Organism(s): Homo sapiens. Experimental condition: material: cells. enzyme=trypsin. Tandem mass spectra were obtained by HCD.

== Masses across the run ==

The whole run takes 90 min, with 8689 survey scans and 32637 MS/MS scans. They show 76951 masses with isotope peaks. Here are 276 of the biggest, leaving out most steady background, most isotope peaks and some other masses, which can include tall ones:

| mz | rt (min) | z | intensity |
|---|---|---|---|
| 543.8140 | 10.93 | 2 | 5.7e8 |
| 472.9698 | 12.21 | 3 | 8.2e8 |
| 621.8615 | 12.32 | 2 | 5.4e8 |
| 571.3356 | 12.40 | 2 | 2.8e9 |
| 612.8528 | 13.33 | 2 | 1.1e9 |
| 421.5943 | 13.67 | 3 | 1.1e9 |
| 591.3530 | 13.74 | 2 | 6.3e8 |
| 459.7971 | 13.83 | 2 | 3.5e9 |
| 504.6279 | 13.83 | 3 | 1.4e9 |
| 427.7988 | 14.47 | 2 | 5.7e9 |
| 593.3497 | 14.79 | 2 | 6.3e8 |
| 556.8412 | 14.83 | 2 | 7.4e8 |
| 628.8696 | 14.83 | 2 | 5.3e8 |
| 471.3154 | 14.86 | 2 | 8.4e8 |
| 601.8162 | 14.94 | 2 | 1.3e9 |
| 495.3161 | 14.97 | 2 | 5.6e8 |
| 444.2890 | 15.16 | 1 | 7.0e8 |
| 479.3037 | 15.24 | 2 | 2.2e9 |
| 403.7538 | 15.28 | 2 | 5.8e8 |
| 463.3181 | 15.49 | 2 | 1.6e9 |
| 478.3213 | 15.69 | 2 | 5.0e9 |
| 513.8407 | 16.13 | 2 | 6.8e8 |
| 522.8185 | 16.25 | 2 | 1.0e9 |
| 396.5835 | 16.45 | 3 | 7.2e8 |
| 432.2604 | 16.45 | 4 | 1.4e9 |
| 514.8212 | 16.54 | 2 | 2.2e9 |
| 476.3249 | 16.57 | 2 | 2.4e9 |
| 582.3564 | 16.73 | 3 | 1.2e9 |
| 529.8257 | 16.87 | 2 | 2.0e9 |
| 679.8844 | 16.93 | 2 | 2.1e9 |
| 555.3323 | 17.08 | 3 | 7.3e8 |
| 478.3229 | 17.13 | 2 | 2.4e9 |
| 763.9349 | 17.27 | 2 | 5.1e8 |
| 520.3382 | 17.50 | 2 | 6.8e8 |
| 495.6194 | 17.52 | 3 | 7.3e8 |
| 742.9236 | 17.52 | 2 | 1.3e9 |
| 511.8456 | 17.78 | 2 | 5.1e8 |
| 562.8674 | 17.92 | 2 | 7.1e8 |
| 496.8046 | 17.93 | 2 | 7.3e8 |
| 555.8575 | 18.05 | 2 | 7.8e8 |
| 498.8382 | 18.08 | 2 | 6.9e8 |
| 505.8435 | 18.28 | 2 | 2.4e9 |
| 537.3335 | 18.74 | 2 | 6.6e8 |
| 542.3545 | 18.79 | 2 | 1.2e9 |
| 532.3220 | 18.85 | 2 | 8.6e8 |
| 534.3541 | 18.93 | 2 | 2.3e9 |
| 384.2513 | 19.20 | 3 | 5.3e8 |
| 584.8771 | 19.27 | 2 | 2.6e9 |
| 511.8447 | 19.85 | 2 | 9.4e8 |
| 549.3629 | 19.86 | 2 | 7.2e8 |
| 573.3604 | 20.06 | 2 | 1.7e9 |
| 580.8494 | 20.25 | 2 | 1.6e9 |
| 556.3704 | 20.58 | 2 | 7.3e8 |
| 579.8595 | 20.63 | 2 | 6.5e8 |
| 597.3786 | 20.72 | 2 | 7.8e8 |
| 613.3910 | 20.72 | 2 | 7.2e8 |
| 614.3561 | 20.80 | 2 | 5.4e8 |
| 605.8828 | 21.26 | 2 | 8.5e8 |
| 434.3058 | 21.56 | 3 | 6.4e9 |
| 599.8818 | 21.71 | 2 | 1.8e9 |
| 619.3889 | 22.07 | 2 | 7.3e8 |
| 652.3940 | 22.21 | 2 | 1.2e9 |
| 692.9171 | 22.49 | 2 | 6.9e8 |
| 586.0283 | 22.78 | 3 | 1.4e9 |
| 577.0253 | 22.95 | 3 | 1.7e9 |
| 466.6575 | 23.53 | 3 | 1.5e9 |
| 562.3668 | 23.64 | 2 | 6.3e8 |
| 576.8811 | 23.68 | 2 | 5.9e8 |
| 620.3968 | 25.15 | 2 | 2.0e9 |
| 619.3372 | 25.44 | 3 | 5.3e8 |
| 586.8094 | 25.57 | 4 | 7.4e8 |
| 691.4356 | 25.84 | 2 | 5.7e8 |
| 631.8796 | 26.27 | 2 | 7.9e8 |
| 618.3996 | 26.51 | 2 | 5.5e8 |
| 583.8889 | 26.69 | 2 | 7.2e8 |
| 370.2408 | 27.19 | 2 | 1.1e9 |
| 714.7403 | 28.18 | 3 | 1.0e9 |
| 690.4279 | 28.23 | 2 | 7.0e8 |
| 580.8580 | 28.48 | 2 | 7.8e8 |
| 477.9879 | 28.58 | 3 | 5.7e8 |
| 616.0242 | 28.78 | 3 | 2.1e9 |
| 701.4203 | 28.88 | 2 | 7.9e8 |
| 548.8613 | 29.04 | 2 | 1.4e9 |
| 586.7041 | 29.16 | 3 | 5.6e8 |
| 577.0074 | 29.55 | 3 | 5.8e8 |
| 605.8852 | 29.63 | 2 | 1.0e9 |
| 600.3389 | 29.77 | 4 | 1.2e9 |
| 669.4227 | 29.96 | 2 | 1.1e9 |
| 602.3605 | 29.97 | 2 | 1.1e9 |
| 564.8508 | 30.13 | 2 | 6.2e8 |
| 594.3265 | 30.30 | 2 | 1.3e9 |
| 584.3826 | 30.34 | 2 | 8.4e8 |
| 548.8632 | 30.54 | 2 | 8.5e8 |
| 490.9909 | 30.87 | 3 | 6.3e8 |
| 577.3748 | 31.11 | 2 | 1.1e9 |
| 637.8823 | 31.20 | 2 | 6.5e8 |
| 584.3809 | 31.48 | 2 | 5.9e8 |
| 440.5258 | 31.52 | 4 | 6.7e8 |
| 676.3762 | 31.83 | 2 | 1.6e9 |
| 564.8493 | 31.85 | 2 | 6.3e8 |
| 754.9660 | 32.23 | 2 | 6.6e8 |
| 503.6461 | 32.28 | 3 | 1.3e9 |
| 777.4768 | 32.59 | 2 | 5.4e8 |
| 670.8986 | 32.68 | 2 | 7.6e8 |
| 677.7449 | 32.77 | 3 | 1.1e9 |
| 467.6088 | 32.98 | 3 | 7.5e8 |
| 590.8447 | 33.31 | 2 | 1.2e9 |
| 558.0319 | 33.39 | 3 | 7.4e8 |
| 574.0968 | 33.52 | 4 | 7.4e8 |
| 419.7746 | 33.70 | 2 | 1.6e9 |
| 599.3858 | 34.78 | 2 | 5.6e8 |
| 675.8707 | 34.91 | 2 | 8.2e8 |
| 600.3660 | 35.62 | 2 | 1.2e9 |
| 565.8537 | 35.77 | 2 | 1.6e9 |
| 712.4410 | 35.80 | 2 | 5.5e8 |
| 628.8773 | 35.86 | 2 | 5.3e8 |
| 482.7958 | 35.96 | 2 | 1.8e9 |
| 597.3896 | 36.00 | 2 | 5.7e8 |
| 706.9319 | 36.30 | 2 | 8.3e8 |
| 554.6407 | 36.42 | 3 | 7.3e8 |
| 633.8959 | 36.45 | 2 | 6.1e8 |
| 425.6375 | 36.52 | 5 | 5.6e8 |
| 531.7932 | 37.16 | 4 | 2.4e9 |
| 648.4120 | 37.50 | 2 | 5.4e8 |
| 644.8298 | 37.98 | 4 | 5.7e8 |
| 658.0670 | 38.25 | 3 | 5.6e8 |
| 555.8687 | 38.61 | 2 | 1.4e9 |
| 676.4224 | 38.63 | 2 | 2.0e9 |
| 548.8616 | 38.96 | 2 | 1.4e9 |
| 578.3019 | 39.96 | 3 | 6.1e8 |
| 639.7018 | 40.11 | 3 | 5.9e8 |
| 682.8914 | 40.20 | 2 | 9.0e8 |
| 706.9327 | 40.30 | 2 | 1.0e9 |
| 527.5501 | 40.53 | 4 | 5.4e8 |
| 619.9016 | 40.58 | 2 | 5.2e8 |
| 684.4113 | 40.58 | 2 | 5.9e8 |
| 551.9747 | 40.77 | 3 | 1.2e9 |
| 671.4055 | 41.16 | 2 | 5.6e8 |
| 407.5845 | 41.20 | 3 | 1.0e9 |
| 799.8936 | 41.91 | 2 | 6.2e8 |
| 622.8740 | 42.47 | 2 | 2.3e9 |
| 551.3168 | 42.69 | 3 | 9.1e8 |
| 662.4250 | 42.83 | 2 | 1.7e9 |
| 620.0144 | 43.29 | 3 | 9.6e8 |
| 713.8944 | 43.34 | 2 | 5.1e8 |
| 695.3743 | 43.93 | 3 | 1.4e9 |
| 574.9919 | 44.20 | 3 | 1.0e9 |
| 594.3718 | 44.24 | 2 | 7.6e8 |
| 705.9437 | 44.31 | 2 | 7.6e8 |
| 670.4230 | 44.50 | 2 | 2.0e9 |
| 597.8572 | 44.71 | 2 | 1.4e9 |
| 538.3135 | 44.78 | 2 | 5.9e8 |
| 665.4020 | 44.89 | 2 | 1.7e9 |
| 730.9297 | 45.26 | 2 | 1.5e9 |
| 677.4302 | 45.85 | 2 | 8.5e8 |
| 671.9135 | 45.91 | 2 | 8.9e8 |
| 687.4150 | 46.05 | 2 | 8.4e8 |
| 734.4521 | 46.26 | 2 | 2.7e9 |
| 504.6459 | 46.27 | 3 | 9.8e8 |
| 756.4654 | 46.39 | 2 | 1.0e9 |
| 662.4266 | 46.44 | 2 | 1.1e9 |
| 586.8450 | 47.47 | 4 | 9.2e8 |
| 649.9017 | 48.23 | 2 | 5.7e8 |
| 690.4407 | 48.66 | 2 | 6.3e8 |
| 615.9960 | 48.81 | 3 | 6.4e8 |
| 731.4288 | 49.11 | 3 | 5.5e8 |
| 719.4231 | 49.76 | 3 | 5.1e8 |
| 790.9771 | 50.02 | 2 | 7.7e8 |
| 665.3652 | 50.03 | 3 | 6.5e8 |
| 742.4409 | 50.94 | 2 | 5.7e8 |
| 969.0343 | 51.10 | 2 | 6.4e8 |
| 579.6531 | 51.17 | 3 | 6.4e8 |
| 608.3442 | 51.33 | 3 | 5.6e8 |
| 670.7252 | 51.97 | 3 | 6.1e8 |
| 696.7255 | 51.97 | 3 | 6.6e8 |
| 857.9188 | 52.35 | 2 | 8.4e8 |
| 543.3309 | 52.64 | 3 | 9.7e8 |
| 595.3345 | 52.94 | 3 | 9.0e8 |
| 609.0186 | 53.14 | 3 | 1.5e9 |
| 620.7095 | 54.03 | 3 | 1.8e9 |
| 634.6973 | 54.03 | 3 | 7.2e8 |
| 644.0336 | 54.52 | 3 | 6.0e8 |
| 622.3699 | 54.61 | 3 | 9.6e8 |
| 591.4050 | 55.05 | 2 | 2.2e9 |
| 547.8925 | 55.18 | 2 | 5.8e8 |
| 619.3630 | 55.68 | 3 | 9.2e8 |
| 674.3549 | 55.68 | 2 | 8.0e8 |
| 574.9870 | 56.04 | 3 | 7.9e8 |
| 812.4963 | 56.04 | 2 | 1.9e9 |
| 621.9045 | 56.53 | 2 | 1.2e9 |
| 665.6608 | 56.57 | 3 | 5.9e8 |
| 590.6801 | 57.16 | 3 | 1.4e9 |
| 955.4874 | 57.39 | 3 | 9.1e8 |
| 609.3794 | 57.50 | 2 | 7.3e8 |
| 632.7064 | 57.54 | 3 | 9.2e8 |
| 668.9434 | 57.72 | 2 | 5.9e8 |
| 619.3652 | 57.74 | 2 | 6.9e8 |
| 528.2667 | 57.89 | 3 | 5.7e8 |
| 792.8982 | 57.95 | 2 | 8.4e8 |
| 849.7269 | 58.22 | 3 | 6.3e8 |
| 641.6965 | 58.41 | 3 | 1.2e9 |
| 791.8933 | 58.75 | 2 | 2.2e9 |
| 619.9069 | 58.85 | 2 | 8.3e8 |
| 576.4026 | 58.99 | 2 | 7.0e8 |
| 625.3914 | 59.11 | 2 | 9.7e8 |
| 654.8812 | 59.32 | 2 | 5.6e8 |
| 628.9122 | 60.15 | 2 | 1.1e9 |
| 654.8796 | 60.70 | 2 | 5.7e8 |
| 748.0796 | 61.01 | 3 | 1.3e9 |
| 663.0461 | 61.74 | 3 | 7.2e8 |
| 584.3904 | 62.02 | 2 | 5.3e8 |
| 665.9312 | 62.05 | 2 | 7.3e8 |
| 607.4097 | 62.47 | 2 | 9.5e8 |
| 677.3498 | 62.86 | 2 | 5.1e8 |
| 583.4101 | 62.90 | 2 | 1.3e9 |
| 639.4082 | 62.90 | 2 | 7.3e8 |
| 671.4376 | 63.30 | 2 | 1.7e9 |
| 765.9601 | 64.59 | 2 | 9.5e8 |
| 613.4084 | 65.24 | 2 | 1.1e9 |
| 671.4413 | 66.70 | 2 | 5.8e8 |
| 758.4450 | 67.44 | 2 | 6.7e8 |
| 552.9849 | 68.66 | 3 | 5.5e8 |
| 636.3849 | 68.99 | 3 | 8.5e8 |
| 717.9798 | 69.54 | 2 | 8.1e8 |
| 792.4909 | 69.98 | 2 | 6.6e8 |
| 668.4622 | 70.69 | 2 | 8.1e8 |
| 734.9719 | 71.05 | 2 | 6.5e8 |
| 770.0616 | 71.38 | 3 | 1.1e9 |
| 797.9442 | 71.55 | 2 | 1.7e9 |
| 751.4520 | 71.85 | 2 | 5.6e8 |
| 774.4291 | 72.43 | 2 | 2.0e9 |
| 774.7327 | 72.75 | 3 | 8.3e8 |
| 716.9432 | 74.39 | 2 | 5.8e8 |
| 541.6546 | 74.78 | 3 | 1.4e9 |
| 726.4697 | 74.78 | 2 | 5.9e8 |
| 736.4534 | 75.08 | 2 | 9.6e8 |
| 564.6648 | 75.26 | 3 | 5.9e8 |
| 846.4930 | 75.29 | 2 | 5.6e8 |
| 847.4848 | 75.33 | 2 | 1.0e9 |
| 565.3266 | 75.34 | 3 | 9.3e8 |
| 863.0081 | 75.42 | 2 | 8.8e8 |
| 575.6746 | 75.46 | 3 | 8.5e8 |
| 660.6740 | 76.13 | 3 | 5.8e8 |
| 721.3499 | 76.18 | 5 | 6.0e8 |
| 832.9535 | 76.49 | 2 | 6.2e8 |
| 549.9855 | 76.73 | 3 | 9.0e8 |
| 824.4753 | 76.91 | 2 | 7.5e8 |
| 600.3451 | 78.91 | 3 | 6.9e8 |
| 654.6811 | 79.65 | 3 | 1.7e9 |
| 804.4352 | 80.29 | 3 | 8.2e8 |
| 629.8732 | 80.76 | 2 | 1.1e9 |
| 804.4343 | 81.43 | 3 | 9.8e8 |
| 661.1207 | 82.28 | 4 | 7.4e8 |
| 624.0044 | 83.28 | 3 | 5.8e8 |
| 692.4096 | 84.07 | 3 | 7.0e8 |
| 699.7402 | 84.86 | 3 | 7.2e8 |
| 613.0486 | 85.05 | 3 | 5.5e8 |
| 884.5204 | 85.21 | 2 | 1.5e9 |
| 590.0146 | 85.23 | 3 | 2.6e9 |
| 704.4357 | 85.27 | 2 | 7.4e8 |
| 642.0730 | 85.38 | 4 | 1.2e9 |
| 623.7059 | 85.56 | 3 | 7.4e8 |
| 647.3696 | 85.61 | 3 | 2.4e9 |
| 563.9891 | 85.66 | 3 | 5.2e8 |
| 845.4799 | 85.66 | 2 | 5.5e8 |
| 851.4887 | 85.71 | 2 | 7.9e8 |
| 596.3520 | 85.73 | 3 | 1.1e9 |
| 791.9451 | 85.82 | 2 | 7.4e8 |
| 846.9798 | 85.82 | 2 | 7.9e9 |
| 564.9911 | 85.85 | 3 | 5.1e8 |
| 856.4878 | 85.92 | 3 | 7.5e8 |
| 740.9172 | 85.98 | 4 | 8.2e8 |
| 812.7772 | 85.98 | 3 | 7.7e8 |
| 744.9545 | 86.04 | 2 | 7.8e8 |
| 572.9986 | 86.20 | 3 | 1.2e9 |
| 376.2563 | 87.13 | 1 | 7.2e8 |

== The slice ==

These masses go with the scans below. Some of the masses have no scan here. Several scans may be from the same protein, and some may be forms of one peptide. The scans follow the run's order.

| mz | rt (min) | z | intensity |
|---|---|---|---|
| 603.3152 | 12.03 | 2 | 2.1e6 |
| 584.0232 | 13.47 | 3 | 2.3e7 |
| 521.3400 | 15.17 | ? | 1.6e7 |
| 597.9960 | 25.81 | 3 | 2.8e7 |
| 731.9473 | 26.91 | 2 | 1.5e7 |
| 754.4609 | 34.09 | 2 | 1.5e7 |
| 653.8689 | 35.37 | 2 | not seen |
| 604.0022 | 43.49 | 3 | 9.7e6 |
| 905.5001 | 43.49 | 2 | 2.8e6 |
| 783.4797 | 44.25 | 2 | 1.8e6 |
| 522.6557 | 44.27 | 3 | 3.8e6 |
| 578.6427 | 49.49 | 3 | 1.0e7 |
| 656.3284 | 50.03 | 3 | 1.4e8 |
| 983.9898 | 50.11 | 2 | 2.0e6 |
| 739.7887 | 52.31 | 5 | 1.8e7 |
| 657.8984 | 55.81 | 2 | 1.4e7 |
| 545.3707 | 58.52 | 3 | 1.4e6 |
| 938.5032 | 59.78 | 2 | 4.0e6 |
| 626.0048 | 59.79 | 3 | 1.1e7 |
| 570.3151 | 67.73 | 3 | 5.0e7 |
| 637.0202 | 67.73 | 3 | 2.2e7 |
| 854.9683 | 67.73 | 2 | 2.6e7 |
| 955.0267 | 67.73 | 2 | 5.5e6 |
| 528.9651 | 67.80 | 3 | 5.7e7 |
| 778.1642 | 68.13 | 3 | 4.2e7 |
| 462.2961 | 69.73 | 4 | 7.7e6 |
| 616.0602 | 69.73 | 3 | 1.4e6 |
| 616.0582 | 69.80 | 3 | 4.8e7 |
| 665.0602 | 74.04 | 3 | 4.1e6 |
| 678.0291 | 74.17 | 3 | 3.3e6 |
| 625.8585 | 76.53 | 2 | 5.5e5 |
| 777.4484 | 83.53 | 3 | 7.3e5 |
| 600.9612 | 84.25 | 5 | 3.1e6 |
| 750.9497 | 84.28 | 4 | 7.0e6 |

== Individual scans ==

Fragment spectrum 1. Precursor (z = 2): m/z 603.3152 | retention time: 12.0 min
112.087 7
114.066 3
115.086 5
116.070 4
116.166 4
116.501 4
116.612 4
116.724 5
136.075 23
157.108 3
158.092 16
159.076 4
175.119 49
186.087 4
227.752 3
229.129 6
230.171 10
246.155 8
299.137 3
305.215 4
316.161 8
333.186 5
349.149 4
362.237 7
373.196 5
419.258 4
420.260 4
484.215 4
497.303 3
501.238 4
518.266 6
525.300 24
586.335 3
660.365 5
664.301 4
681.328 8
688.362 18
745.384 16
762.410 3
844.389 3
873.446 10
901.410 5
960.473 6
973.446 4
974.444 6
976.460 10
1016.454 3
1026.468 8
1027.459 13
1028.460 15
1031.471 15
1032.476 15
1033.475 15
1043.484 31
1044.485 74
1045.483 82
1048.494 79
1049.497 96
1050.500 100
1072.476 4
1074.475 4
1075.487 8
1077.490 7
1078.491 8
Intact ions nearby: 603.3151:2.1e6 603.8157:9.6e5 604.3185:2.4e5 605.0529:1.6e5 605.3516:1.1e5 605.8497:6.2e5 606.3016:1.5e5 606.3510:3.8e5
Hits:
* (+304.21)-GYYGQSAR (confident)
Annotated peaks:
- 112.09: immonium R-NH3
- 136.08: immonium Y
- 157.11: y1-H2O
- 158.09: y1-NH3
- 175.12: y1
- 229.13: y2-NH3
- 246.16: y2
- 305.22: whole tag
- 316.16: y3-NH3
- 333.19: y3
- 349.15: internal-YGQ
- 362.24: b1
- 497.30: a2
- 501.24: y5-NH3
- 518.27: y5
- 525.30: b2
- 660.37: a3
- 664.30: y6-NH3
- 681.33: y6
- 688.36: b3
- 745.38: b4
- 844.39: y7
- 873.45: b5
- 960.47: b6

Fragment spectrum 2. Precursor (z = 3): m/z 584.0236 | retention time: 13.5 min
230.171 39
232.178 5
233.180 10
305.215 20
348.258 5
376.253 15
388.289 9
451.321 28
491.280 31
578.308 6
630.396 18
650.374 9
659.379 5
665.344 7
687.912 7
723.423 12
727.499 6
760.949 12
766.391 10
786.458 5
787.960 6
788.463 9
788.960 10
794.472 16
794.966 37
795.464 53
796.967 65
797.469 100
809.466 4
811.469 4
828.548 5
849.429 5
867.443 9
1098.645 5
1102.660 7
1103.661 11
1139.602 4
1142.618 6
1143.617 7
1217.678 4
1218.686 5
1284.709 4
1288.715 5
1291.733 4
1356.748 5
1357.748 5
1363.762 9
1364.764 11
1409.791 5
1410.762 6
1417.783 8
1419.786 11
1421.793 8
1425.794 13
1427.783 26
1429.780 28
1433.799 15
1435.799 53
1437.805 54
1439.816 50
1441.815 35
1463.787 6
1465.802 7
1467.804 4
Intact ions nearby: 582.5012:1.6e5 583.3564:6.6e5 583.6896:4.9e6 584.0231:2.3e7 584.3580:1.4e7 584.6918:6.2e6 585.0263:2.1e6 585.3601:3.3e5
Hits:
* (+304.21)-ADSSTTK(+304.21)K(+304.21) (probable)
Annotated peaks:
- 305.22: whole tag
- 348.26: a1
- 376.25: b1
- 451.32: y1
- 491.28: b2
- 578.31: b3
- 630.40: y6++
- 650.37: b7++
- 665.34: b4
- 687.91: y7++
- 766.39: b5
- 849.43: b6-H2O
- 867.44: b6

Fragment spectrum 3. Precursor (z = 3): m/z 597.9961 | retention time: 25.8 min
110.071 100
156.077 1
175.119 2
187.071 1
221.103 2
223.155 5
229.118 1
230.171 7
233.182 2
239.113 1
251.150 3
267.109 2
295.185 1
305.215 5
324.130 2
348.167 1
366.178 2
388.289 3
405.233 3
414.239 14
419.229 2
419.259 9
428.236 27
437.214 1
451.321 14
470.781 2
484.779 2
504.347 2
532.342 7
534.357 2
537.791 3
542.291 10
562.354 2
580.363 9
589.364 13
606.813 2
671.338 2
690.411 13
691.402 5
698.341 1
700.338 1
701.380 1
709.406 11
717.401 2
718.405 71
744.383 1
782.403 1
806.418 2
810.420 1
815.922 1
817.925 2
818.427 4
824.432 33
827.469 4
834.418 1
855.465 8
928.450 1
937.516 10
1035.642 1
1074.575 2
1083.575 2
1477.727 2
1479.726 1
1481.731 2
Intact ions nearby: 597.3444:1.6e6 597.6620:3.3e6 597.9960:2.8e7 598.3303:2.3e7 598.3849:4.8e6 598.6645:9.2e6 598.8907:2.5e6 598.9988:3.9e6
Hits:
* (+304.21)-NLGEHIDEEK(+304.21) (confident)
Annotated peaks:
- 110.07: immonium H
- 187.07: internal-GE
- 223.16: internal-HI-CO
- 229.12: internal-ID
- 239.11: internal-EH-CO
- 251.15: internal-HI
- 267.11: internal-EH
- 305.22: whole tag
- 324.13: internal-GEH
- 366.18: internal-HID
- 419.23: b5-H2O++
- 419.26: b1
- 428.24: b5++
- 437.21: internal-LGEH
- 451.32: y1
- 484.78: b6++
- 504.35: a2
- 532.34: b2
- 537.79: y6++
- 542.29: b7++
- 562.35: y2-H2O
- 580.36: y2
- 589.36: b3
- 606.81: b8++
- 671.34: b9++
- 690.41: a4
- 701.38: b4-NH3
- 709.41: y3
- 718.41: b4
- 806.42: y4-H2O
- 824.43: y4
- 827.47: a5
- 855.47: b5
- 937.52: y5
- 1074.58: y6
- 1083.58: b7

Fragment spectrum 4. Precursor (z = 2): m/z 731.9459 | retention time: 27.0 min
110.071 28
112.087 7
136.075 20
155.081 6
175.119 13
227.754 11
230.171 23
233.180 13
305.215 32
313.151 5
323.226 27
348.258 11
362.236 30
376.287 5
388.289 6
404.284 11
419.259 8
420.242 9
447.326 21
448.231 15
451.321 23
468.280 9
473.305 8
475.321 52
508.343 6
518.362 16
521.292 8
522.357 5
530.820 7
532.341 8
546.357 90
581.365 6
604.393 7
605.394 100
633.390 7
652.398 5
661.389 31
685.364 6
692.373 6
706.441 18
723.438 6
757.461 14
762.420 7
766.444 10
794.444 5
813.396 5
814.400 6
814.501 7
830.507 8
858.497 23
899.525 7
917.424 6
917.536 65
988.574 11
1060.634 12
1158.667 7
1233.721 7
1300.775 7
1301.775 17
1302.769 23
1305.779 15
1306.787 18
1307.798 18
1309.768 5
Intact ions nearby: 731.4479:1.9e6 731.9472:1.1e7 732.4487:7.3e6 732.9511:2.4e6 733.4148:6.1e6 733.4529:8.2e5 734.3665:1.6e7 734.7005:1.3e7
Hits:
* (+304.21)-GLAPNTPGK(+304.21) (confident)
Annotated peaks:
- 155.08: internal-PG
- 305.22: whole tag
- 313.15: internal-PNT
- 362.24: b1
- 447.33: a2
- 451.32: y1
- 475.32: b2
- 508.34: y2
- 518.36: a3
- 546.36: b3
- 605.39: y3
- 706.44: y4
- 723.44: precursor-NH3++
- 830.51: a6
- 858.50: b6
- 899.53: y6-H2O
- 917.54: y6
- 988.57: y7

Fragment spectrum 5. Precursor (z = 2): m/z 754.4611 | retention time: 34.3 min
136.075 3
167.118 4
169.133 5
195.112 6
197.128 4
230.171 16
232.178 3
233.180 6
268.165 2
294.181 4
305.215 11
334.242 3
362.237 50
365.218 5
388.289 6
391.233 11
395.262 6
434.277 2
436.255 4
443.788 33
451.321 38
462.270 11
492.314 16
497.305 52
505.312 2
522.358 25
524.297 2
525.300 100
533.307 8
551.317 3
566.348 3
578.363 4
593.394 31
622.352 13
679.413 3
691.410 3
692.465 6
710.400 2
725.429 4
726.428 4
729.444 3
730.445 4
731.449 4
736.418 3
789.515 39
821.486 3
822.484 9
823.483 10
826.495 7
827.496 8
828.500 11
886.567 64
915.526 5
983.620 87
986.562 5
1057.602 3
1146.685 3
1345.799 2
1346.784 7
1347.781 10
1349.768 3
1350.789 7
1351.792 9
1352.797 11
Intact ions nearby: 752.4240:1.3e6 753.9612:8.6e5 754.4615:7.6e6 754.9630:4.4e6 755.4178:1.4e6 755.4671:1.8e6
Hits:
* (+304.21)-GYPPPVAAK(+304.21) (confident)
Annotated peaks:
- 136.08: immonium Y
- 167.12: internal-PP-CO
- 169.13: internal-PV-CO
- 195.11: internal-PP
- 197.13: internal-PV
- 268.17: internal-PVA
- 294.18: internal-PPV
- 305.22: whole tag
- 334.24: a1
- 362.24: b1
- 365.22: internal-PPVA
- 391.23: internal-PPPV
- 395.26: y5++
- 436.26: internal-PPVAA
- 443.79: y6++
- 451.32: y1
- 462.27: internal-PPPVA
- 492.31: y7++
- 497.31: a2
- 522.36: y2
- 525.30: b2
- 533.31: internal-PPPVAA
- 593.39: y3
- 622.35: b3
- 692.47: y4
- 789.52: y5
- 886.57: y6
- 915.53: b6
- 983.62: y7
- 986.56: b7
- 1057.60: b8
- 1146.69: y8

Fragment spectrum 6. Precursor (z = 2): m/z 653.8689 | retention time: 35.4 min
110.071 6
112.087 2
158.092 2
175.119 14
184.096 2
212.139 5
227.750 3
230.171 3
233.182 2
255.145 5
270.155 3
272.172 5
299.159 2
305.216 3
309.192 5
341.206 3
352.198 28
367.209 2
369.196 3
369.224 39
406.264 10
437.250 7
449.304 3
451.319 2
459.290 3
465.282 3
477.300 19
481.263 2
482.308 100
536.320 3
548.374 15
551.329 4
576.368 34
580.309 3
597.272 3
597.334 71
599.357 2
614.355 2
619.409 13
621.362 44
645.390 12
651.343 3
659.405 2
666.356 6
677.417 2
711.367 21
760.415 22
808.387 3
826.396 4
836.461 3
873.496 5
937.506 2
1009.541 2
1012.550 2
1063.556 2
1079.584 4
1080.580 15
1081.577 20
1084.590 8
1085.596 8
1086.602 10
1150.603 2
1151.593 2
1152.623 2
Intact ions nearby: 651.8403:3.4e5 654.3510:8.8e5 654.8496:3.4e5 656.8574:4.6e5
Hits: not identified

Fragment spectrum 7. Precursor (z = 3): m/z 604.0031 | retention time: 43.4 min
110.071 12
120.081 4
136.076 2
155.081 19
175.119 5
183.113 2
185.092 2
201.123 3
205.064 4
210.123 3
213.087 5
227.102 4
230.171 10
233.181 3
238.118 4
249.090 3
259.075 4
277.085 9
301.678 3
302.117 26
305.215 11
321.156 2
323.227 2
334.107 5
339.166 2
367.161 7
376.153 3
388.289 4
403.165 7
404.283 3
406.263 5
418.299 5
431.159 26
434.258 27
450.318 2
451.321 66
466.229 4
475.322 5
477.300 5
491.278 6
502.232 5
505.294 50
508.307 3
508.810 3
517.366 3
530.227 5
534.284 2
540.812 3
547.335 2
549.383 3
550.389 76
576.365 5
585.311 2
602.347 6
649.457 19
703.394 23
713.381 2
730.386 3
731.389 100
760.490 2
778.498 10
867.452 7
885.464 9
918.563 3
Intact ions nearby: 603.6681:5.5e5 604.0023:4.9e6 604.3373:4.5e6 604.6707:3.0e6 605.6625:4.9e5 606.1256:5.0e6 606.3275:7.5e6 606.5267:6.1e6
Hits:
* (+304.21)-EAPEPGM(+15.99)EVVK(+304.21) (confident)
Annotated peaks:
- 155.08: internal-PG
- 205.06: internal-GM(+15.99)
- 227.10: internal-PE
- 249.09: internal-M(+15.99)E-CO
- 259.08: internal-M(+15.99)E-H2O
- 277.09: internal-M(+15.99)E
- 302.12: internal-PGM(+15.99)
- 305.22: whole tag
- 334.11: internal-GM(+15.99)E
- 376.15: internal-M(+15.99)EV
- 406.26: a1
- 431.16: internal-EPGM(+15.99)
- 434.26: b1
- 451.32: y1
- 477.30: a2
- 505.29: b2
- 530.23: internal-PGM(+15.99)EV
- 550.39: y2
- 602.35: b3
- 649.46: y3
- 703.39: a4
- 713.38: b4-H2O
- 731.39: b4
- 760.49: y4-H2O
- 778.50: y4
- 867.45: b6-H2O
- 885.46: b6
- 918.56: y6-CH4SO

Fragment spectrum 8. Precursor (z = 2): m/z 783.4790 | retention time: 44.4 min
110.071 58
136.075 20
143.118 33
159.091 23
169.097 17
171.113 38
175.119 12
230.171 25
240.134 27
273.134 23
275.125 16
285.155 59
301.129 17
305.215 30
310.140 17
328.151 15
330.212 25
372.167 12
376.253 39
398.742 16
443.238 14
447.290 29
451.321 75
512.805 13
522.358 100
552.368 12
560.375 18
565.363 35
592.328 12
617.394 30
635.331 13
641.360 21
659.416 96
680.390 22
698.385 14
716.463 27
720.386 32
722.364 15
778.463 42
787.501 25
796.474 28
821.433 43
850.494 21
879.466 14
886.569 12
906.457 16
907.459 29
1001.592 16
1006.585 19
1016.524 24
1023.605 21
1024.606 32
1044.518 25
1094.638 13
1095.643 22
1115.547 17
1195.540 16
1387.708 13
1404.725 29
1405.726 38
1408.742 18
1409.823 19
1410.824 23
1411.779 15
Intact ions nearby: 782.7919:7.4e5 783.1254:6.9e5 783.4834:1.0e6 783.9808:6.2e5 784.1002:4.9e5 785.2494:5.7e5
Hits:
* (+304.21)-AALGVAVDGGK(+304.21) (confident)
Annotated peaks:
- 305.22: whole tag
- 376.25: b1
- 447.29: b2
- 451.32: y1
- 560.38: b3
- 565.36: y3
- 617.39: b4
- 680.39: y4
- 716.46: b5
- 787.50: b6
- 850.49: y6
- 886.57: b7
- 1001.59: b8
- 1006.59: y8

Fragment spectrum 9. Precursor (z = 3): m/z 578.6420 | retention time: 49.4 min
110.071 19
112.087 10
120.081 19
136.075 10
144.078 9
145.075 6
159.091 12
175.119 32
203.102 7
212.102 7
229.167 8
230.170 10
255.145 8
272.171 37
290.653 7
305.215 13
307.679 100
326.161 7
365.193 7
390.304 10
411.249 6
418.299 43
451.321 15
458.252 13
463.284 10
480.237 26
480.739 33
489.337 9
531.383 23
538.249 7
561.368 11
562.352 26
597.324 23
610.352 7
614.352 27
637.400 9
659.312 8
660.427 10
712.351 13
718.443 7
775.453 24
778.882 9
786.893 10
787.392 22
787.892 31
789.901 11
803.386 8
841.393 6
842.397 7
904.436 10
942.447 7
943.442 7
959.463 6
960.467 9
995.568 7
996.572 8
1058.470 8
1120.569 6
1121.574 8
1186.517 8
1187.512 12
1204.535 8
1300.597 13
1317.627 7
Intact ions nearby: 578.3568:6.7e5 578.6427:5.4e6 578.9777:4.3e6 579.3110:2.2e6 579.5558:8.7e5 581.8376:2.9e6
Hits:
* (+304.21)-LIEDTEDWRPR (confident)
Annotated peaks:
- 112.09: immonium R-NH3
- 159.09: immonium W
- 175.12: y1
- 255.15: y2-NH3
- 272.17: y2
- 305.22: whole tag
- 307.68: y4++
- 365.19: y5++
- 390.30: a1
- 411.25: y3-NH3
- 418.30: b1
- 480.24: y7++
- 531.38: b2
- 597.32: y4-NH3
- 614.35: y4
- 660.43: b3
- 712.35: y5-NH3
- 775.45: b4
- 841.39: y6-NH3
- 942.45: y7-NH3
- 959.46: y7
- 1120.57: b7
- 1121.57: b7 isotope
- 1186.52: y9-NH3

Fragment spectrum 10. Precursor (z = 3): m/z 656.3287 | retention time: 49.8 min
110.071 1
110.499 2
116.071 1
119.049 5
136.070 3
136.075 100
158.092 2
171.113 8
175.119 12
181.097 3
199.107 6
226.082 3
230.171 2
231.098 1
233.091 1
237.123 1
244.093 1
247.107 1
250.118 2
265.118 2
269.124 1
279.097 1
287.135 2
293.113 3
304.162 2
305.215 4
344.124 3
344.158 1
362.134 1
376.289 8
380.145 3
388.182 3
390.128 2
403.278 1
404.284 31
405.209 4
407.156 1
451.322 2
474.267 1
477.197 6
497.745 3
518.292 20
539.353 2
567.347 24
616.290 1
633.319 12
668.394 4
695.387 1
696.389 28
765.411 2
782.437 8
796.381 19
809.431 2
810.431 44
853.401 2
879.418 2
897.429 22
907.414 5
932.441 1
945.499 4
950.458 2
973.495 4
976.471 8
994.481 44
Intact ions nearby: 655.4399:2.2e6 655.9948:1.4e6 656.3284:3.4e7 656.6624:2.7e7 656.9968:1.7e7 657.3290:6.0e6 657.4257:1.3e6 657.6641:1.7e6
Hits:
* (+304.21)-VYENYPTYDLTER (confident)
Annotated peaks:
- 136.08: immonium Y
- 158.09: y1-NH3
- 171.11: internal-PT-CO
- 175.12: y1
- 181.10: internal-PT-H2O
- 199.11: internal-PT
- 226.08: internal-EN-H2O
- 231.10: internal-TE
- 237.12: internal-TY-CO
- 244.09: internal-EN
- 247.11: internal-TY-H2O
- 265.12: internal-TY
- 279.10: internal-YD
- 287.14: y2-NH3
- 293.11: internal-YE
- 304.16: y2
- 305.22: whole tag
- 362.13: internal-TYD-H2O
- 376.29: a1
- 380.15: internal-TYD
- 388.18: y3-NH3
- 404.28: b1
- 405.21: y3
- 407.16: internal-YEN
- 477.20: internal-PTYD
- 497.75: y8++
- 518.29: y4
- 539.35: a2
- 567.35: b2
- 616.29: y5-NH3
- 633.32: y5
- 668.39: a3
- 696.39: b3
- 782.44: a4
- 796.38: y6
- 810.43: b4
- 879.42: y7-H2O
- 897.43: y7
- 945.50: a5
- 973.50: b5
- 976.47: y8-H2O
- 994.48: y8

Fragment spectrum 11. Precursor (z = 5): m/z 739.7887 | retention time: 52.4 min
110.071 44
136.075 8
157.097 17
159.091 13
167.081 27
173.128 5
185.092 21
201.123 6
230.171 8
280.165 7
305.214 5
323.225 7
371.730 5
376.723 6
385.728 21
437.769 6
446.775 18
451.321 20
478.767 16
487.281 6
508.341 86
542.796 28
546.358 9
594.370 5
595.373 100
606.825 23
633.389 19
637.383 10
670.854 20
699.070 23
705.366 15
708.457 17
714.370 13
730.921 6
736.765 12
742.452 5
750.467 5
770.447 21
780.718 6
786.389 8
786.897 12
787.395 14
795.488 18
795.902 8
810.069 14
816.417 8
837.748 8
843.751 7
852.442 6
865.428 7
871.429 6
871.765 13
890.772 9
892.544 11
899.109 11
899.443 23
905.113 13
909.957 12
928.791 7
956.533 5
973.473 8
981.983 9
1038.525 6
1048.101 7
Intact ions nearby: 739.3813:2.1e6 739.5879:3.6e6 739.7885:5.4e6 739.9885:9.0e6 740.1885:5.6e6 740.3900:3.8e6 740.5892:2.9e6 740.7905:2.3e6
Hits:
* (+304.21)-AAVSHWQQQSYLDSGIHSGATTTAPSLSGK(+304.21) selected as M+1 (confident)
Annotated peaks:
- 110.07: immonium H
- 136.08: immonium Y
- 157.10: internal-PS-CO
- 159.09: immonium W
- 167.08: internal-PS-H2O
- 173.13: internal-SL-CO
- 185.09: internal-PS
- 201.12: internal-SL
- 305.21: whole tag
- 376.72: b5-H2O++
- 385.73: b5++
- 437.77: y6-H2O++
- 446.78: y6++
- 451.32: y1
- 478.77: b6++
- 508.34: y2
- 542.80: b7++
- 546.36: b3
- 595.37: y3
- 606.83: b8++
- 633.39: b4
- 670.85: b9++
- 705.37: b10-H2O++
- 708.46: y4
- 714.37: b10++
- 742.45: a5
- 770.45: b5
- 786.39: b19+++
- 786.90: b11-H2O++
- 787.40: b11-NH3++
- 795.49: y5
- 795.90: b11++
- 810.07: b20+++
- 843.75: b21+++
- 852.44: b12++
- 892.54: y6
- 909.96: b13++
- 956.53: b6
- 973.47: b15-NH3++
- 981.98: b15++
- 1038.53: b16++

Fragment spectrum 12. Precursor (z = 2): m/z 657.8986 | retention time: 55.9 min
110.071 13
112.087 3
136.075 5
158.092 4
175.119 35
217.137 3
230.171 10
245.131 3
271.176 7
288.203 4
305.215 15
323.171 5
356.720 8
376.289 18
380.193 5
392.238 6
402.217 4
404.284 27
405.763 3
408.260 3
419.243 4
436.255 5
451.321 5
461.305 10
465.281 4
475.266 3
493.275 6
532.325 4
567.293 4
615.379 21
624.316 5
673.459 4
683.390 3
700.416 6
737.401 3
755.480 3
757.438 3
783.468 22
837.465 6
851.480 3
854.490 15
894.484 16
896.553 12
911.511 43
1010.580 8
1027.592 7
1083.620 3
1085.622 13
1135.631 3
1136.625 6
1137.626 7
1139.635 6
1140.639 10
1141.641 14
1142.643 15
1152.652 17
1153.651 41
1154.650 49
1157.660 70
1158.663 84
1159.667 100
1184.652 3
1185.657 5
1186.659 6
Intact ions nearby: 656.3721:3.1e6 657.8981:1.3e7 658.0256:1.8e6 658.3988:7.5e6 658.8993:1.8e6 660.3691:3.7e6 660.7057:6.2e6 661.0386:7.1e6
Hits:
* (+304.21)-VGPGPALMLR (confident)
Annotated peaks:
- 112.09: immonium R-NH3
- 158.09: y1-NH3
- 175.12: y1
- 271.18: y2-NH3
- 288.20: y2
- 305.22: whole tag
- 323.17: internal-PGPA
- 376.29: a1
- 402.22: y3-NH3
- 404.28: b1
- 419.24: y3
- 436.26: internal-PGPAL
- 461.31: b2
- 532.33: y4
- 567.29: internal-PGPALM
- 615.38: b4
- 683.39: y6-NH3
- 700.42: y6
- 757.44: y7
- 783.47: b6
- 837.47: y8-NH3
- 854.49: y8
- 894.48: y9-NH3
- 896.55: b7
- 911.51: y9
- 1027.59: b8

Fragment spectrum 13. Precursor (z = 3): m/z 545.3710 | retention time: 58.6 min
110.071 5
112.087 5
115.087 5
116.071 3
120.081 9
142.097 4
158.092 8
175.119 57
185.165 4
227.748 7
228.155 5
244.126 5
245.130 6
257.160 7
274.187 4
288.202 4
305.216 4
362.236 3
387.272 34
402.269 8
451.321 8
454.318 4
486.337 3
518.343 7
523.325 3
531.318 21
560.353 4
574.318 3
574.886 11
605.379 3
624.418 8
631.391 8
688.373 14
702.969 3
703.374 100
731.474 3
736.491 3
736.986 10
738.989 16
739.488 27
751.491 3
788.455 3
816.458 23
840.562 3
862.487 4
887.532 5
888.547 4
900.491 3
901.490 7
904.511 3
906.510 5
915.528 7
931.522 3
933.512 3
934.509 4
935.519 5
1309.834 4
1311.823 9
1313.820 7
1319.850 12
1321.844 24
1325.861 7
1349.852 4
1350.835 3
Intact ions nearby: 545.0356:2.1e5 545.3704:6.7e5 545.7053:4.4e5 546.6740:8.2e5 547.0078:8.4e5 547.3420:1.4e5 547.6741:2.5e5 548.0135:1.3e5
Hits:
* (+304.21)-GK(+304.21)LQLVVLR (confident)
Annotated peaks:
- 112.09: immonium R-NH3
- 158.09: y1-NH3
- 175.12: y1
- 288.20: y2
- 305.22: whole tag
- 362.24: b1
- 387.27: y3
- 454.32: b3++
- 486.34: y4
- 518.34: b4++
- 574.89: b5++
- 624.42: b6++
- 840.56: y7

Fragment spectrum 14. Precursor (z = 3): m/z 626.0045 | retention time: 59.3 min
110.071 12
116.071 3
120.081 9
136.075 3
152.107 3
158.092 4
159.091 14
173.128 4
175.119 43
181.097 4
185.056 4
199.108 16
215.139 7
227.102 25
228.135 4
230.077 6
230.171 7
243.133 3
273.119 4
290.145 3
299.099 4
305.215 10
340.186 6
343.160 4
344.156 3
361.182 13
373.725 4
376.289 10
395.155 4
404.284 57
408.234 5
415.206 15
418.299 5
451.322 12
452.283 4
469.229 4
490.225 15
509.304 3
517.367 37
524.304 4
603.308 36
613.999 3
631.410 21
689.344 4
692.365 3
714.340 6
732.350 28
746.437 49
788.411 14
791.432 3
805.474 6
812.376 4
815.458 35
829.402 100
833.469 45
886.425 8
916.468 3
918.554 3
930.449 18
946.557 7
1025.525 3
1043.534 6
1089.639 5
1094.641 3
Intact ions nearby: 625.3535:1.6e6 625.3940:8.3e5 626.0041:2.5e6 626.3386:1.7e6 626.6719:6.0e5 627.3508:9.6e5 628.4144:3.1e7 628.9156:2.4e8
Hits:
* (+304.21)-VLNDSLTPEIEADR (confident)
Annotated peaks:
- 158.09: y1-NH3
- 175.12: y1
- 181.10: y3++
- 199.11: internal-TP
- 215.14: internal-LT
- 227.10: internal-PE
- 228.14: internal-LN
- 230.08: internal-ND
- 243.13: internal-EI
- 273.12: y2-NH3
- 290.15: y2
- 305.22: whole tag
- 340.19: internal-PEI
- 343.16: internal-LND
- 344.16: y3-NH3
- 361.18: y3
- 376.29: a1
- 404.28: b1
- 415.21: y7++
- 469.23: internal-PEIE
- 490.23: y4
- 517.37: b2
- 603.31: y5
- 631.41: b3
- 714.34: y6-H2O
- 732.35: y6
- 746.44: b4
- 805.47: a5
- 812.38: y7-NH3
- 815.46: b5-H2O
- 829.40: y7
- 833.47: b5
- 918.55: a6
- 930.45: y8
- 946.56: b6
- 1025.53: y9-H2O
- 1043.53: y9

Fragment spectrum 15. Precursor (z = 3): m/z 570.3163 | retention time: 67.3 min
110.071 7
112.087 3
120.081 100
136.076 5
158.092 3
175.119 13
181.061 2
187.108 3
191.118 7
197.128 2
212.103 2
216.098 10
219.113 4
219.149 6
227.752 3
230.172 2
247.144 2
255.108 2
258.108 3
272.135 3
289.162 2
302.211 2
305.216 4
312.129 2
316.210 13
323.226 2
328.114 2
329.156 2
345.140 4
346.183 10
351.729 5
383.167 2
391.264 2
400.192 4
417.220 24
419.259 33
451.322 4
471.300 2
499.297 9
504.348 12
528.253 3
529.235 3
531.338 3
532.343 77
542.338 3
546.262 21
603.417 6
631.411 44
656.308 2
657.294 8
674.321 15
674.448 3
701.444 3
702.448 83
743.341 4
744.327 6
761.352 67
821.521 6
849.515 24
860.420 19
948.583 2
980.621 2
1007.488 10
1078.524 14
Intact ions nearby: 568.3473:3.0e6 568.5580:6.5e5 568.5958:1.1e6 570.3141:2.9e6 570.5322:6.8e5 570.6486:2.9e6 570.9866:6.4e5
Hits:
* (+304.21)-NLVAFVSQEAGNR (confident)
Annotated peaks:
- 112.09: immonium R-NH3
- 120.08: immonium F
- 158.09: y1-NH3
- 175.12: y1
- 187.11: internal-VS
- 191.12: internal-AF-CO
- 216.10: internal-SQ
- 219.11: internal-AF
- 219.15: internal-FV-CO
- 247.14: internal-FV
- 258.11: internal-QE
- 272.14: y2-NH3
- 289.16: y2
- 305.22: whole tag
- 329.16: y3-NH3
- 345.14: internal-SQE
- 346.18: y3
- 391.26: a1
- 400.19: y4-NH3
- 417.22: y4
- 419.26: b1
- 504.35: a2
- 528.25: y5-H2O
- 529.24: y5-NH3
- 532.34: b2
- 546.26: y5
- 603.42: a3
- 631.41: b3
- 656.31: y6-H2O
- 657.29: y6-NH3
- 674.32: y6
- 674.45: a4
- 702.45: b4
- 743.34: y7-H2O
- 744.33: y7-NH3
- 761.35: y7
- 821.52: a5
- 849.52: b5
- 860.42: y8
- 948.58: b6
- 1007.49: y9
- 1078.52: y10

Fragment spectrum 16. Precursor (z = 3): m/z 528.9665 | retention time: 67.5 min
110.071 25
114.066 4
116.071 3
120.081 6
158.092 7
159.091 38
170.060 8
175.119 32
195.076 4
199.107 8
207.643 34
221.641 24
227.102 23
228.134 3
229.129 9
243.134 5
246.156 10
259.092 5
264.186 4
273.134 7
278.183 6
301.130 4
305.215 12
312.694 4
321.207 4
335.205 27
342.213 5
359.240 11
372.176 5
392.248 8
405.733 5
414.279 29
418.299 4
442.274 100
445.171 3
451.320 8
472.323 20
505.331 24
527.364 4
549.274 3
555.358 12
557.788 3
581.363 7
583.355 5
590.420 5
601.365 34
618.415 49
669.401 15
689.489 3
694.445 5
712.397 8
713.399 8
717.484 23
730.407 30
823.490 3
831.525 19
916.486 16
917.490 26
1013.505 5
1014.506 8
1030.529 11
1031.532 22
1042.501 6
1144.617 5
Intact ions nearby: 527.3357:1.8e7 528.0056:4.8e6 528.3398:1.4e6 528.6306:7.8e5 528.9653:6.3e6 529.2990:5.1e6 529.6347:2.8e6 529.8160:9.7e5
Hits:
* (+304.21)-HINWEELLAR (confident)
Annotated peaks:
- 110.07: immonium H
- 158.09: y1-NH3
- 159.09: immonium W
- 175.12: y1
- 221.64: b1++
- 228.13: internal-IN
- 229.13: y2-NH3
- 243.13: internal-EL
- 246.16: y2
- 259.09: internal-EE
- 273.13: internal-NW-CO
- 278.18: b2++
- 301.13: internal-NW
- 305.22: whole tag
- 335.21: b3++
- 342.21: y3-NH3
- 359.24: y3
- 372.18: internal-EEL
- 414.28: a1
- 442.27: b1
- 445.17: internal-WEE
- 472.32: y4
- 527.36: a2
- 555.36: b2
- 583.36: y5-H2O
- 601.37: y5
- 669.40: b3
- 712.40: y6-H2O
- 730.41: y6
- 916.49: y7
- 1013.51: y8-NH3
- 1030.53: y8

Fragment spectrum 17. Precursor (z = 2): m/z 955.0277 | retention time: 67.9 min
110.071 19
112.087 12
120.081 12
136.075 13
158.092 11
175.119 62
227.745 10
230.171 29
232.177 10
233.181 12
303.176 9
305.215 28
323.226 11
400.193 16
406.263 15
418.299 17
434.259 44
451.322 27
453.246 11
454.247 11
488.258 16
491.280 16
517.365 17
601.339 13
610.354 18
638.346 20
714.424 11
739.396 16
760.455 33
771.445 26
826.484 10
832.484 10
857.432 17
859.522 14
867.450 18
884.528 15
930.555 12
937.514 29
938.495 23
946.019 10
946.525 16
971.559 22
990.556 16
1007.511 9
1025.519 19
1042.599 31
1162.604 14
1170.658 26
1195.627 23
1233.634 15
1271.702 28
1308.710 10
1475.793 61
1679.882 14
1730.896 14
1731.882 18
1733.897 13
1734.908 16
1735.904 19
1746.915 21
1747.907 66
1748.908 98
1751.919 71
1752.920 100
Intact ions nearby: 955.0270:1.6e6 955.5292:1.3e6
Hits:
* (+304.21)-EGFTQASLGLLANQR (confident)
Annotated peaks:
- 112.09: immonium R-NH3
- 120.08: immonium F
- 158.09: y1-NH3
- 175.12: y1
- 303.18: y2
- 305.22: whole tag
- 400.19: y3-NH3
- 406.26: a1
- 434.26: b1
- 488.26: y4
- 491.28: b2
- 601.34: y5
- 610.35: a3
- 638.35: b3
- 714.42: y6
- 739.40: b4
- 771.45: y7
- 867.45: b5
- 884.53: y8
- 938.50: b6
- 946.02: precursor-H2O++
- 946.53: precursor-H2O++ isotope
- 971.56: y9
- 1007.51: b7-H2O
- 1025.52: b7
- 1042.60: y10
- 1170.66: y11
- 1195.63: b9
- 1271.70: y12
- 1308.71: b10
- 1475.79: y14

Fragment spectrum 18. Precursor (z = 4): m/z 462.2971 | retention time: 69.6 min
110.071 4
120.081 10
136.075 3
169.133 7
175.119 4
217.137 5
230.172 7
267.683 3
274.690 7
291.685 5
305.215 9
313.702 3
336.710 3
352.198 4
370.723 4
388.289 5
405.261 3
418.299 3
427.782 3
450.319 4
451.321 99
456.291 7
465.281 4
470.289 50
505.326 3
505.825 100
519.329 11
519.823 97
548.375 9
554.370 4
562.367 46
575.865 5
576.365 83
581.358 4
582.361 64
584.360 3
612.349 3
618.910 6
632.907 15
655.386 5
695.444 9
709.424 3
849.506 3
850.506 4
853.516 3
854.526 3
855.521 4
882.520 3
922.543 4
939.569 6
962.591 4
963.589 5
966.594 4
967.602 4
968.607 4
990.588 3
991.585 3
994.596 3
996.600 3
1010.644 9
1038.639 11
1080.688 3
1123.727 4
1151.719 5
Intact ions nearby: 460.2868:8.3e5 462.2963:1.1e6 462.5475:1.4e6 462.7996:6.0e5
Hits:
* (+304.21)-GRPGPIGVLLMK(+304.21) (confident)
Annotated peaks:
- 291.69: y2++
- 305.22: whole tag
- 336.71: b4++
- 451.32: y1
- 470.29: b7++
- 519.82: b8++
- 576.37: b9++
- 582.36: y2
- 632.91: b10++
- 655.39: b4-NH3
- 695.44: y3
- 922.54: b7-NH3
- 939.57: b7
- 1010.64: a8
- 1038.64: b8
- 1123.73: a9
- 1151.72: b9

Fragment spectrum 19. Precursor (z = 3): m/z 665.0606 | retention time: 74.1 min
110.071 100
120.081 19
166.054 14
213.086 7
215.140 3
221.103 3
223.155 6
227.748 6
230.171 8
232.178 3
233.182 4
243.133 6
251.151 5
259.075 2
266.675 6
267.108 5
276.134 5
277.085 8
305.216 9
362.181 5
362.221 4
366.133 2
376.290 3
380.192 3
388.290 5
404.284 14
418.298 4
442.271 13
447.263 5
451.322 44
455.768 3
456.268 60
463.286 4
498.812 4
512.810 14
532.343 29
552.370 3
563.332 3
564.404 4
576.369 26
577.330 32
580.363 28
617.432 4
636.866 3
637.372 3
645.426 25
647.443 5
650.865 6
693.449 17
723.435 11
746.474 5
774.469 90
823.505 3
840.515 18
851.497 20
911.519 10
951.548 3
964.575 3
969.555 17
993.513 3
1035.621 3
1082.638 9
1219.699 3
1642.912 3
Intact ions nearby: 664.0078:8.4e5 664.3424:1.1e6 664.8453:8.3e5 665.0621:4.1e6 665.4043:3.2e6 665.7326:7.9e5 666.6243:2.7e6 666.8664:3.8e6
Hits:
* (+304.21)-VQLEHLEFLEK(+304.21) (confident)
Annotated peaks:
- 110.07: immonium H
- 120.08: immonium F
- 215.14: internal-LE-CO
- 223.16: internal-HL-CO
- 243.13: internal-LE
- 251.15: internal-HL
- 267.11: internal-EH
- 305.22: whole tag
- 362.18: internal-LEH-H2O
- 376.29: a1
- 380.19: internal-LEH
- 404.28: b1
- 447.26: b5-H2O++
- 451.32: y1
- 456.27: b5++
- 512.81: b6++
- 532.34: b2
- 563.33: y2-NH3
- 577.33: b7++
- 580.36: y2
- 617.43: a3
- 645.43: b3
- 650.87: b8++
- 693.45: y3
- 746.47: a4
- 774.47: b4
- 840.52: y4
- 911.52: b5
- 951.55: y5-H2O
- 969.56: y5
- 1082.64: y6
- 1219.70: y7

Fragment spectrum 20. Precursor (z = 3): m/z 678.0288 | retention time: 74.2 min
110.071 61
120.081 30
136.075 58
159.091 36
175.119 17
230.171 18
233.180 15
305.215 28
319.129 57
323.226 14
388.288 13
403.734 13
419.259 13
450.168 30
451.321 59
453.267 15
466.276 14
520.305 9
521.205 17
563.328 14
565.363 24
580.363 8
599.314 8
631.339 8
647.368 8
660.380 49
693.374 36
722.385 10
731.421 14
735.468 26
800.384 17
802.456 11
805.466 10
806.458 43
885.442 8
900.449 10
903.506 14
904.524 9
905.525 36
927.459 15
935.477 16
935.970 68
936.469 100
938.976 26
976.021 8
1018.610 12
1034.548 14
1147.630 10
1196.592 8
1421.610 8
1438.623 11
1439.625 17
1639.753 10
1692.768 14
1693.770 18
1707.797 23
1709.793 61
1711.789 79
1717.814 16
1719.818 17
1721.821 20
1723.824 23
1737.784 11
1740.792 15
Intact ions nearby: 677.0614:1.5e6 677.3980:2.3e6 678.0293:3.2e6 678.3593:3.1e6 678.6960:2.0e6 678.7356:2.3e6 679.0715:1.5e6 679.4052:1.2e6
Hits:
* (+304.21)-NTMAYIGFVEEK(+304.21), carrying a sodium ion in place of a proton (+21.982 Da) at an undetermined site (likely)
Annotated peaks:
- 120.08: immonium F
- 136.08: immonium Y
- 305.22: whole tag
- 419.26: b1
- 451.32: y1
- 520.31: b2
- 580.36: y2
- 722.39: b4
- 885.44: b5
- 1034.55: y6
- 1147.63: y7

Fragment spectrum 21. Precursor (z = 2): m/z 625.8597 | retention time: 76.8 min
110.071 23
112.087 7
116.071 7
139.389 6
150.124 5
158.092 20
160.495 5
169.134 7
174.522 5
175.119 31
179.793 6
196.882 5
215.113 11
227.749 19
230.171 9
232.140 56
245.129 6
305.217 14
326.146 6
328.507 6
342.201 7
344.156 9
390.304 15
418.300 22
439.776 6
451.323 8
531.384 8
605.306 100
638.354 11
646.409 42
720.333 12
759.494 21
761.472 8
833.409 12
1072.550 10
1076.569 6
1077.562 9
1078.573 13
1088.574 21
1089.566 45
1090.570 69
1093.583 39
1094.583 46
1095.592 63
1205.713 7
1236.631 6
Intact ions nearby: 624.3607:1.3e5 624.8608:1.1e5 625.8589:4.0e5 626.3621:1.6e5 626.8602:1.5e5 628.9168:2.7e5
Hits:
* (+304.21)-ILDLMEGR (confident)
Annotated peaks:
- 112.09: immonium R-NH3
- 158.09: y1-NH3
- 175.12: y1
- 215.11: y2-NH3
- 232.14: y2
- 342.20: internal-LDL
- 344.16: y3-NH3
- 390.30: a1
- 418.30: b1
- 531.38: b2
- 605.31: y5
- 646.41: b3
- 720.33: y6
- 759.49: b4

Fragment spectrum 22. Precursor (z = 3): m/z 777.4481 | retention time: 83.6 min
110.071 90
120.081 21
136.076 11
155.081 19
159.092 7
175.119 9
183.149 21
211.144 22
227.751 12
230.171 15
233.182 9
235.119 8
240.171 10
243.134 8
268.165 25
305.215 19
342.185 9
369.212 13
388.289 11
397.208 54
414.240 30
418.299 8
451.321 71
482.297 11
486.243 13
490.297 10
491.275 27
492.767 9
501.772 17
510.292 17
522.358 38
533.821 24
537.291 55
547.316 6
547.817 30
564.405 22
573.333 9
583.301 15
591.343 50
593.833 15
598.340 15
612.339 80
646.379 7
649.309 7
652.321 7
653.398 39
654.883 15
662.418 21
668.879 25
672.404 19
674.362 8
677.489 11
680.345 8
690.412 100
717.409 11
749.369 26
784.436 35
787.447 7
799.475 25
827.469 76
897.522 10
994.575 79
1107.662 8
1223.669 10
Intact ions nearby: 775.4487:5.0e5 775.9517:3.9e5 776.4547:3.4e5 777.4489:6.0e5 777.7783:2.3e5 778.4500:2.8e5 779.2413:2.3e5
Hits:
* (+304.21)-NATVHPGLELPLMMAK(+304.21) (confident)
Annotated peaks:
- 110.07: immonium H
- 155.08: internal-PG
- 183.15: internal-LP-CO
- 211.14: internal-LP
- 235.12: internal-HP
- 243.13: internal-LE
- 268.17: internal-PGL
- 305.22: whole tag
- 342.19: internal-PLM
- 397.21: internal-PGLE
- 414.24: b5++
- 451.32: y1
- 490.30: b2
- 491.28: b7++
- 510.29: internal-PGLEL
- 522.36: y2
- 547.82: b8++
- 573.33: b3-H2O
- 591.34: b3
- 612.34: b9++
- 653.40: y3
- 662.42: a4
- 668.88: b10++
- 672.40: b4-H2O
- 690.41: b4
- 717.41: b11++
- 784.44: y4
- 799.48: a5
- 827.47: b5
- 897.52: y5
- 994.58: y6
- 1107.66: y7
- 1223.67: b9

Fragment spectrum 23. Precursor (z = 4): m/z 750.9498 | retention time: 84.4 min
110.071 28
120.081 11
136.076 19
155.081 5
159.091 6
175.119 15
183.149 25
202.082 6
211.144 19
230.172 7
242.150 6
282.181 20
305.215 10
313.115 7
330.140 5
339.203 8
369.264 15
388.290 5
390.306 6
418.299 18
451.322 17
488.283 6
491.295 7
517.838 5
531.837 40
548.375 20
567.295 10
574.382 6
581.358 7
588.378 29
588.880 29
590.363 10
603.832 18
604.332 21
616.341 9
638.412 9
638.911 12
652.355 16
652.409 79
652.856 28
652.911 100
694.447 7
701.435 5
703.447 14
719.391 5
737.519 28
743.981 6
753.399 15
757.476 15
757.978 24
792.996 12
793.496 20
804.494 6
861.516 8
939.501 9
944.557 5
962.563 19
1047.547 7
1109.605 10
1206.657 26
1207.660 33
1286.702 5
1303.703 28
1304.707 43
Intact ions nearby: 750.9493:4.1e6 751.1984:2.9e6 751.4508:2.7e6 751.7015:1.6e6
Hits:
* (+304.21)-K(+304.21)PPMLQPLALPPGLSVHQALER (confident)
Annotated peaks:
- 110.07: immonium H
- 175.12: y1
- 282.18: internal-PLA
- 305.22: whole tag
- 339.20: internal-LQP
- 369.26: b1++
- 488.28: y4
- 531.84: b4++
- 567.30: internal-PPMLQ
- 588.38: b5++
- 588.88: b5++ isotope
- 603.83: y11++
- 604.33: y11++ isotope
- 616.34: y5
- 652.36: y12++
- 652.41: b6++
- 652.91: b6++ isotope
- 737.52: b1
- 753.40: y6
- 757.48: b8++
- 757.98: b8++ isotope
- 793.00: b9++
- 793.50: b9++ isotope
- 939.50: y8
- 1109.61: y10
- 1206.66: y11
- 1207.66: y11 isotope
- 1286.70: y12-NH3
- 1303.70: y12
- 1304.71: y12 isotope

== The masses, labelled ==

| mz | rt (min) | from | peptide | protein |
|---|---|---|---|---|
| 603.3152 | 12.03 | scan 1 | (+304.21)-GYYGQSAR | TJP2 |
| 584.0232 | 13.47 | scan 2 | (+304.21)-ADSSTTK(+304.21)K(+304.21) | DEK |
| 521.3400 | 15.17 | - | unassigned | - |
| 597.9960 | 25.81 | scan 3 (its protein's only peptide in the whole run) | (+304.21)-NLGEHIDEEK(+304.21) | RNASEL (rests on one peptide) |
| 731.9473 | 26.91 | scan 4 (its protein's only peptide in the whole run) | (+304.21)-GLAPNTPGK(+304.21) | PRC1 (rests on one peptide) |
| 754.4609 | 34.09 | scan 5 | (+304.21)-GYPPPVAAK(+304.21) | TJP2 |
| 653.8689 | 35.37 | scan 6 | unassigned | - |
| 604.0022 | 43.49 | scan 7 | (+304.21)-EAPEPGM(+15.99)EVVK(+304.21) | PFAS |
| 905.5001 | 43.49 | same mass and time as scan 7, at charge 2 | (+304.21)-EAPEPGM(+15.99)EVVK(+304.21) | PFAS |
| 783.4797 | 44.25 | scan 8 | (+304.21)-AALGVAVDGGK(+304.21) | PFAS |
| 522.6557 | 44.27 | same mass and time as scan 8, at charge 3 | (+304.21)-AALGVAVDGGK(+304.21) | PFAS |
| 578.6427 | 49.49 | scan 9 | (+304.21)-LIEDTEDWRPR | PDLIM5 |
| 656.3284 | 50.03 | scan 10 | (+304.21)-VYENYPTYDLTER | DEK |
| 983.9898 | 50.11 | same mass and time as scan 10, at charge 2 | (+304.21)-VYENYPTYDLTER | DEK |
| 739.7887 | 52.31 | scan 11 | (+304.21)-AAVSHWQQQSYLDSGIHSGATTTAPSLSGK(+304.21) selected as M+1 | CTNNB1 |
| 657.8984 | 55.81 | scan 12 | (+304.21)-VGPGPALMLR | PFAS |
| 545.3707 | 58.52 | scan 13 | (+304.21)-GK(+304.21)LQLVVLR | TJP2 |
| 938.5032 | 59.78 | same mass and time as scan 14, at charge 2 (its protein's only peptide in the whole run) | (+304.21)-VLNDSLTPEIEADR | DACH1 (rests on one peptide) |
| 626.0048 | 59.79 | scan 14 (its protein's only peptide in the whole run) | (+304.21)-VLNDSLTPEIEADR | DACH1 (rests on one peptide) |
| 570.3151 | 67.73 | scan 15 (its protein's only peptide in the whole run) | (+304.21)-NLVAFVSQEAGNR | PSMG3 (rests on one peptide) |
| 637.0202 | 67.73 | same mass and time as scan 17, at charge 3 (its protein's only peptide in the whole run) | (+304.21)-EGFTQASLGLLANQR | VPS50 (rests on one peptide) |
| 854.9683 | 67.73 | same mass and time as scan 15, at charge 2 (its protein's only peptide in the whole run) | (+304.21)-NLVAFVSQEAGNR | PSMG3 (rests on one peptide) |
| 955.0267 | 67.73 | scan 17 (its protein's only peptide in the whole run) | (+304.21)-EGFTQASLGLLANQR | VPS50 (rests on one peptide) |
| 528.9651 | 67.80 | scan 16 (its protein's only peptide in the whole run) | (+304.21)-HINWEELLAR | RPS6KB1 (rests on one peptide) |
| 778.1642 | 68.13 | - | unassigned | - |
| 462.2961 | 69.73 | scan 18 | (+304.21)-GRPGPIGVLLMK(+304.21) | TJP2 |
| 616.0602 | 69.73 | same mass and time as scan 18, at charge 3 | (+304.21)-GRPGPIGVLLMK(+304.21) | TJP2 |
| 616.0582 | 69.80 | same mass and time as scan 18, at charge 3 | (+304.21)-GRPGPIGVLLMK(+304.21) | TJP2 |
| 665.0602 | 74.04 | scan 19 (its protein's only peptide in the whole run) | (+304.21)-VQLEHLEFLEK(+304.21) | PLCB4 (rests on one peptide) |
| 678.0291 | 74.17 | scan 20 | (+304.21)-NTMAYIGFVEEK(+304.21) plus a sodium ion in place of a proton (+21.982 Da), site not determined (uncertain) | PDLIM5, if the peptide is right |
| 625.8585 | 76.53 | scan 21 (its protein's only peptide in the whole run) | (+304.21)-ILDLMEGR | POC1A (rests on one peptide) |
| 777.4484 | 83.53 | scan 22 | (+304.21)-NATVHPGLELPLMMAK(+304.21) | PRPSAP1 |
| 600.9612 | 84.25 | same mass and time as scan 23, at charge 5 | (+304.21)-K(+304.21)PPMLQPLALPPGLSVHQALER | PFAS |
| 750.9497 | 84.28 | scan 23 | (+304.21)-K(+304.21)PPMLQPLALPPGLSVHQALER | PFAS |

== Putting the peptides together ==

- Scans 1, 5, 13 and 18: 4 peptides of Tight junction protein 2 (TJP2, Q9UDY2). These scans cover residues 301-312, 375-383, 1034-1042 and 1177-1184 of its 1190 residues.
- Scans 2 and 10: 2 peptides of Protein DEK (DEK, P35659). These scans cover residues 285-292 and 350-362 of its 375 residues.
- Scans 7, 8, 12 and 23: 4 peptides of Phosphoribosylformylglycinamidine synthase (PFAS, O15067). These scans cover residues 441-451, 646-667, 793-803 and 1211-1220 of its 1338 residues.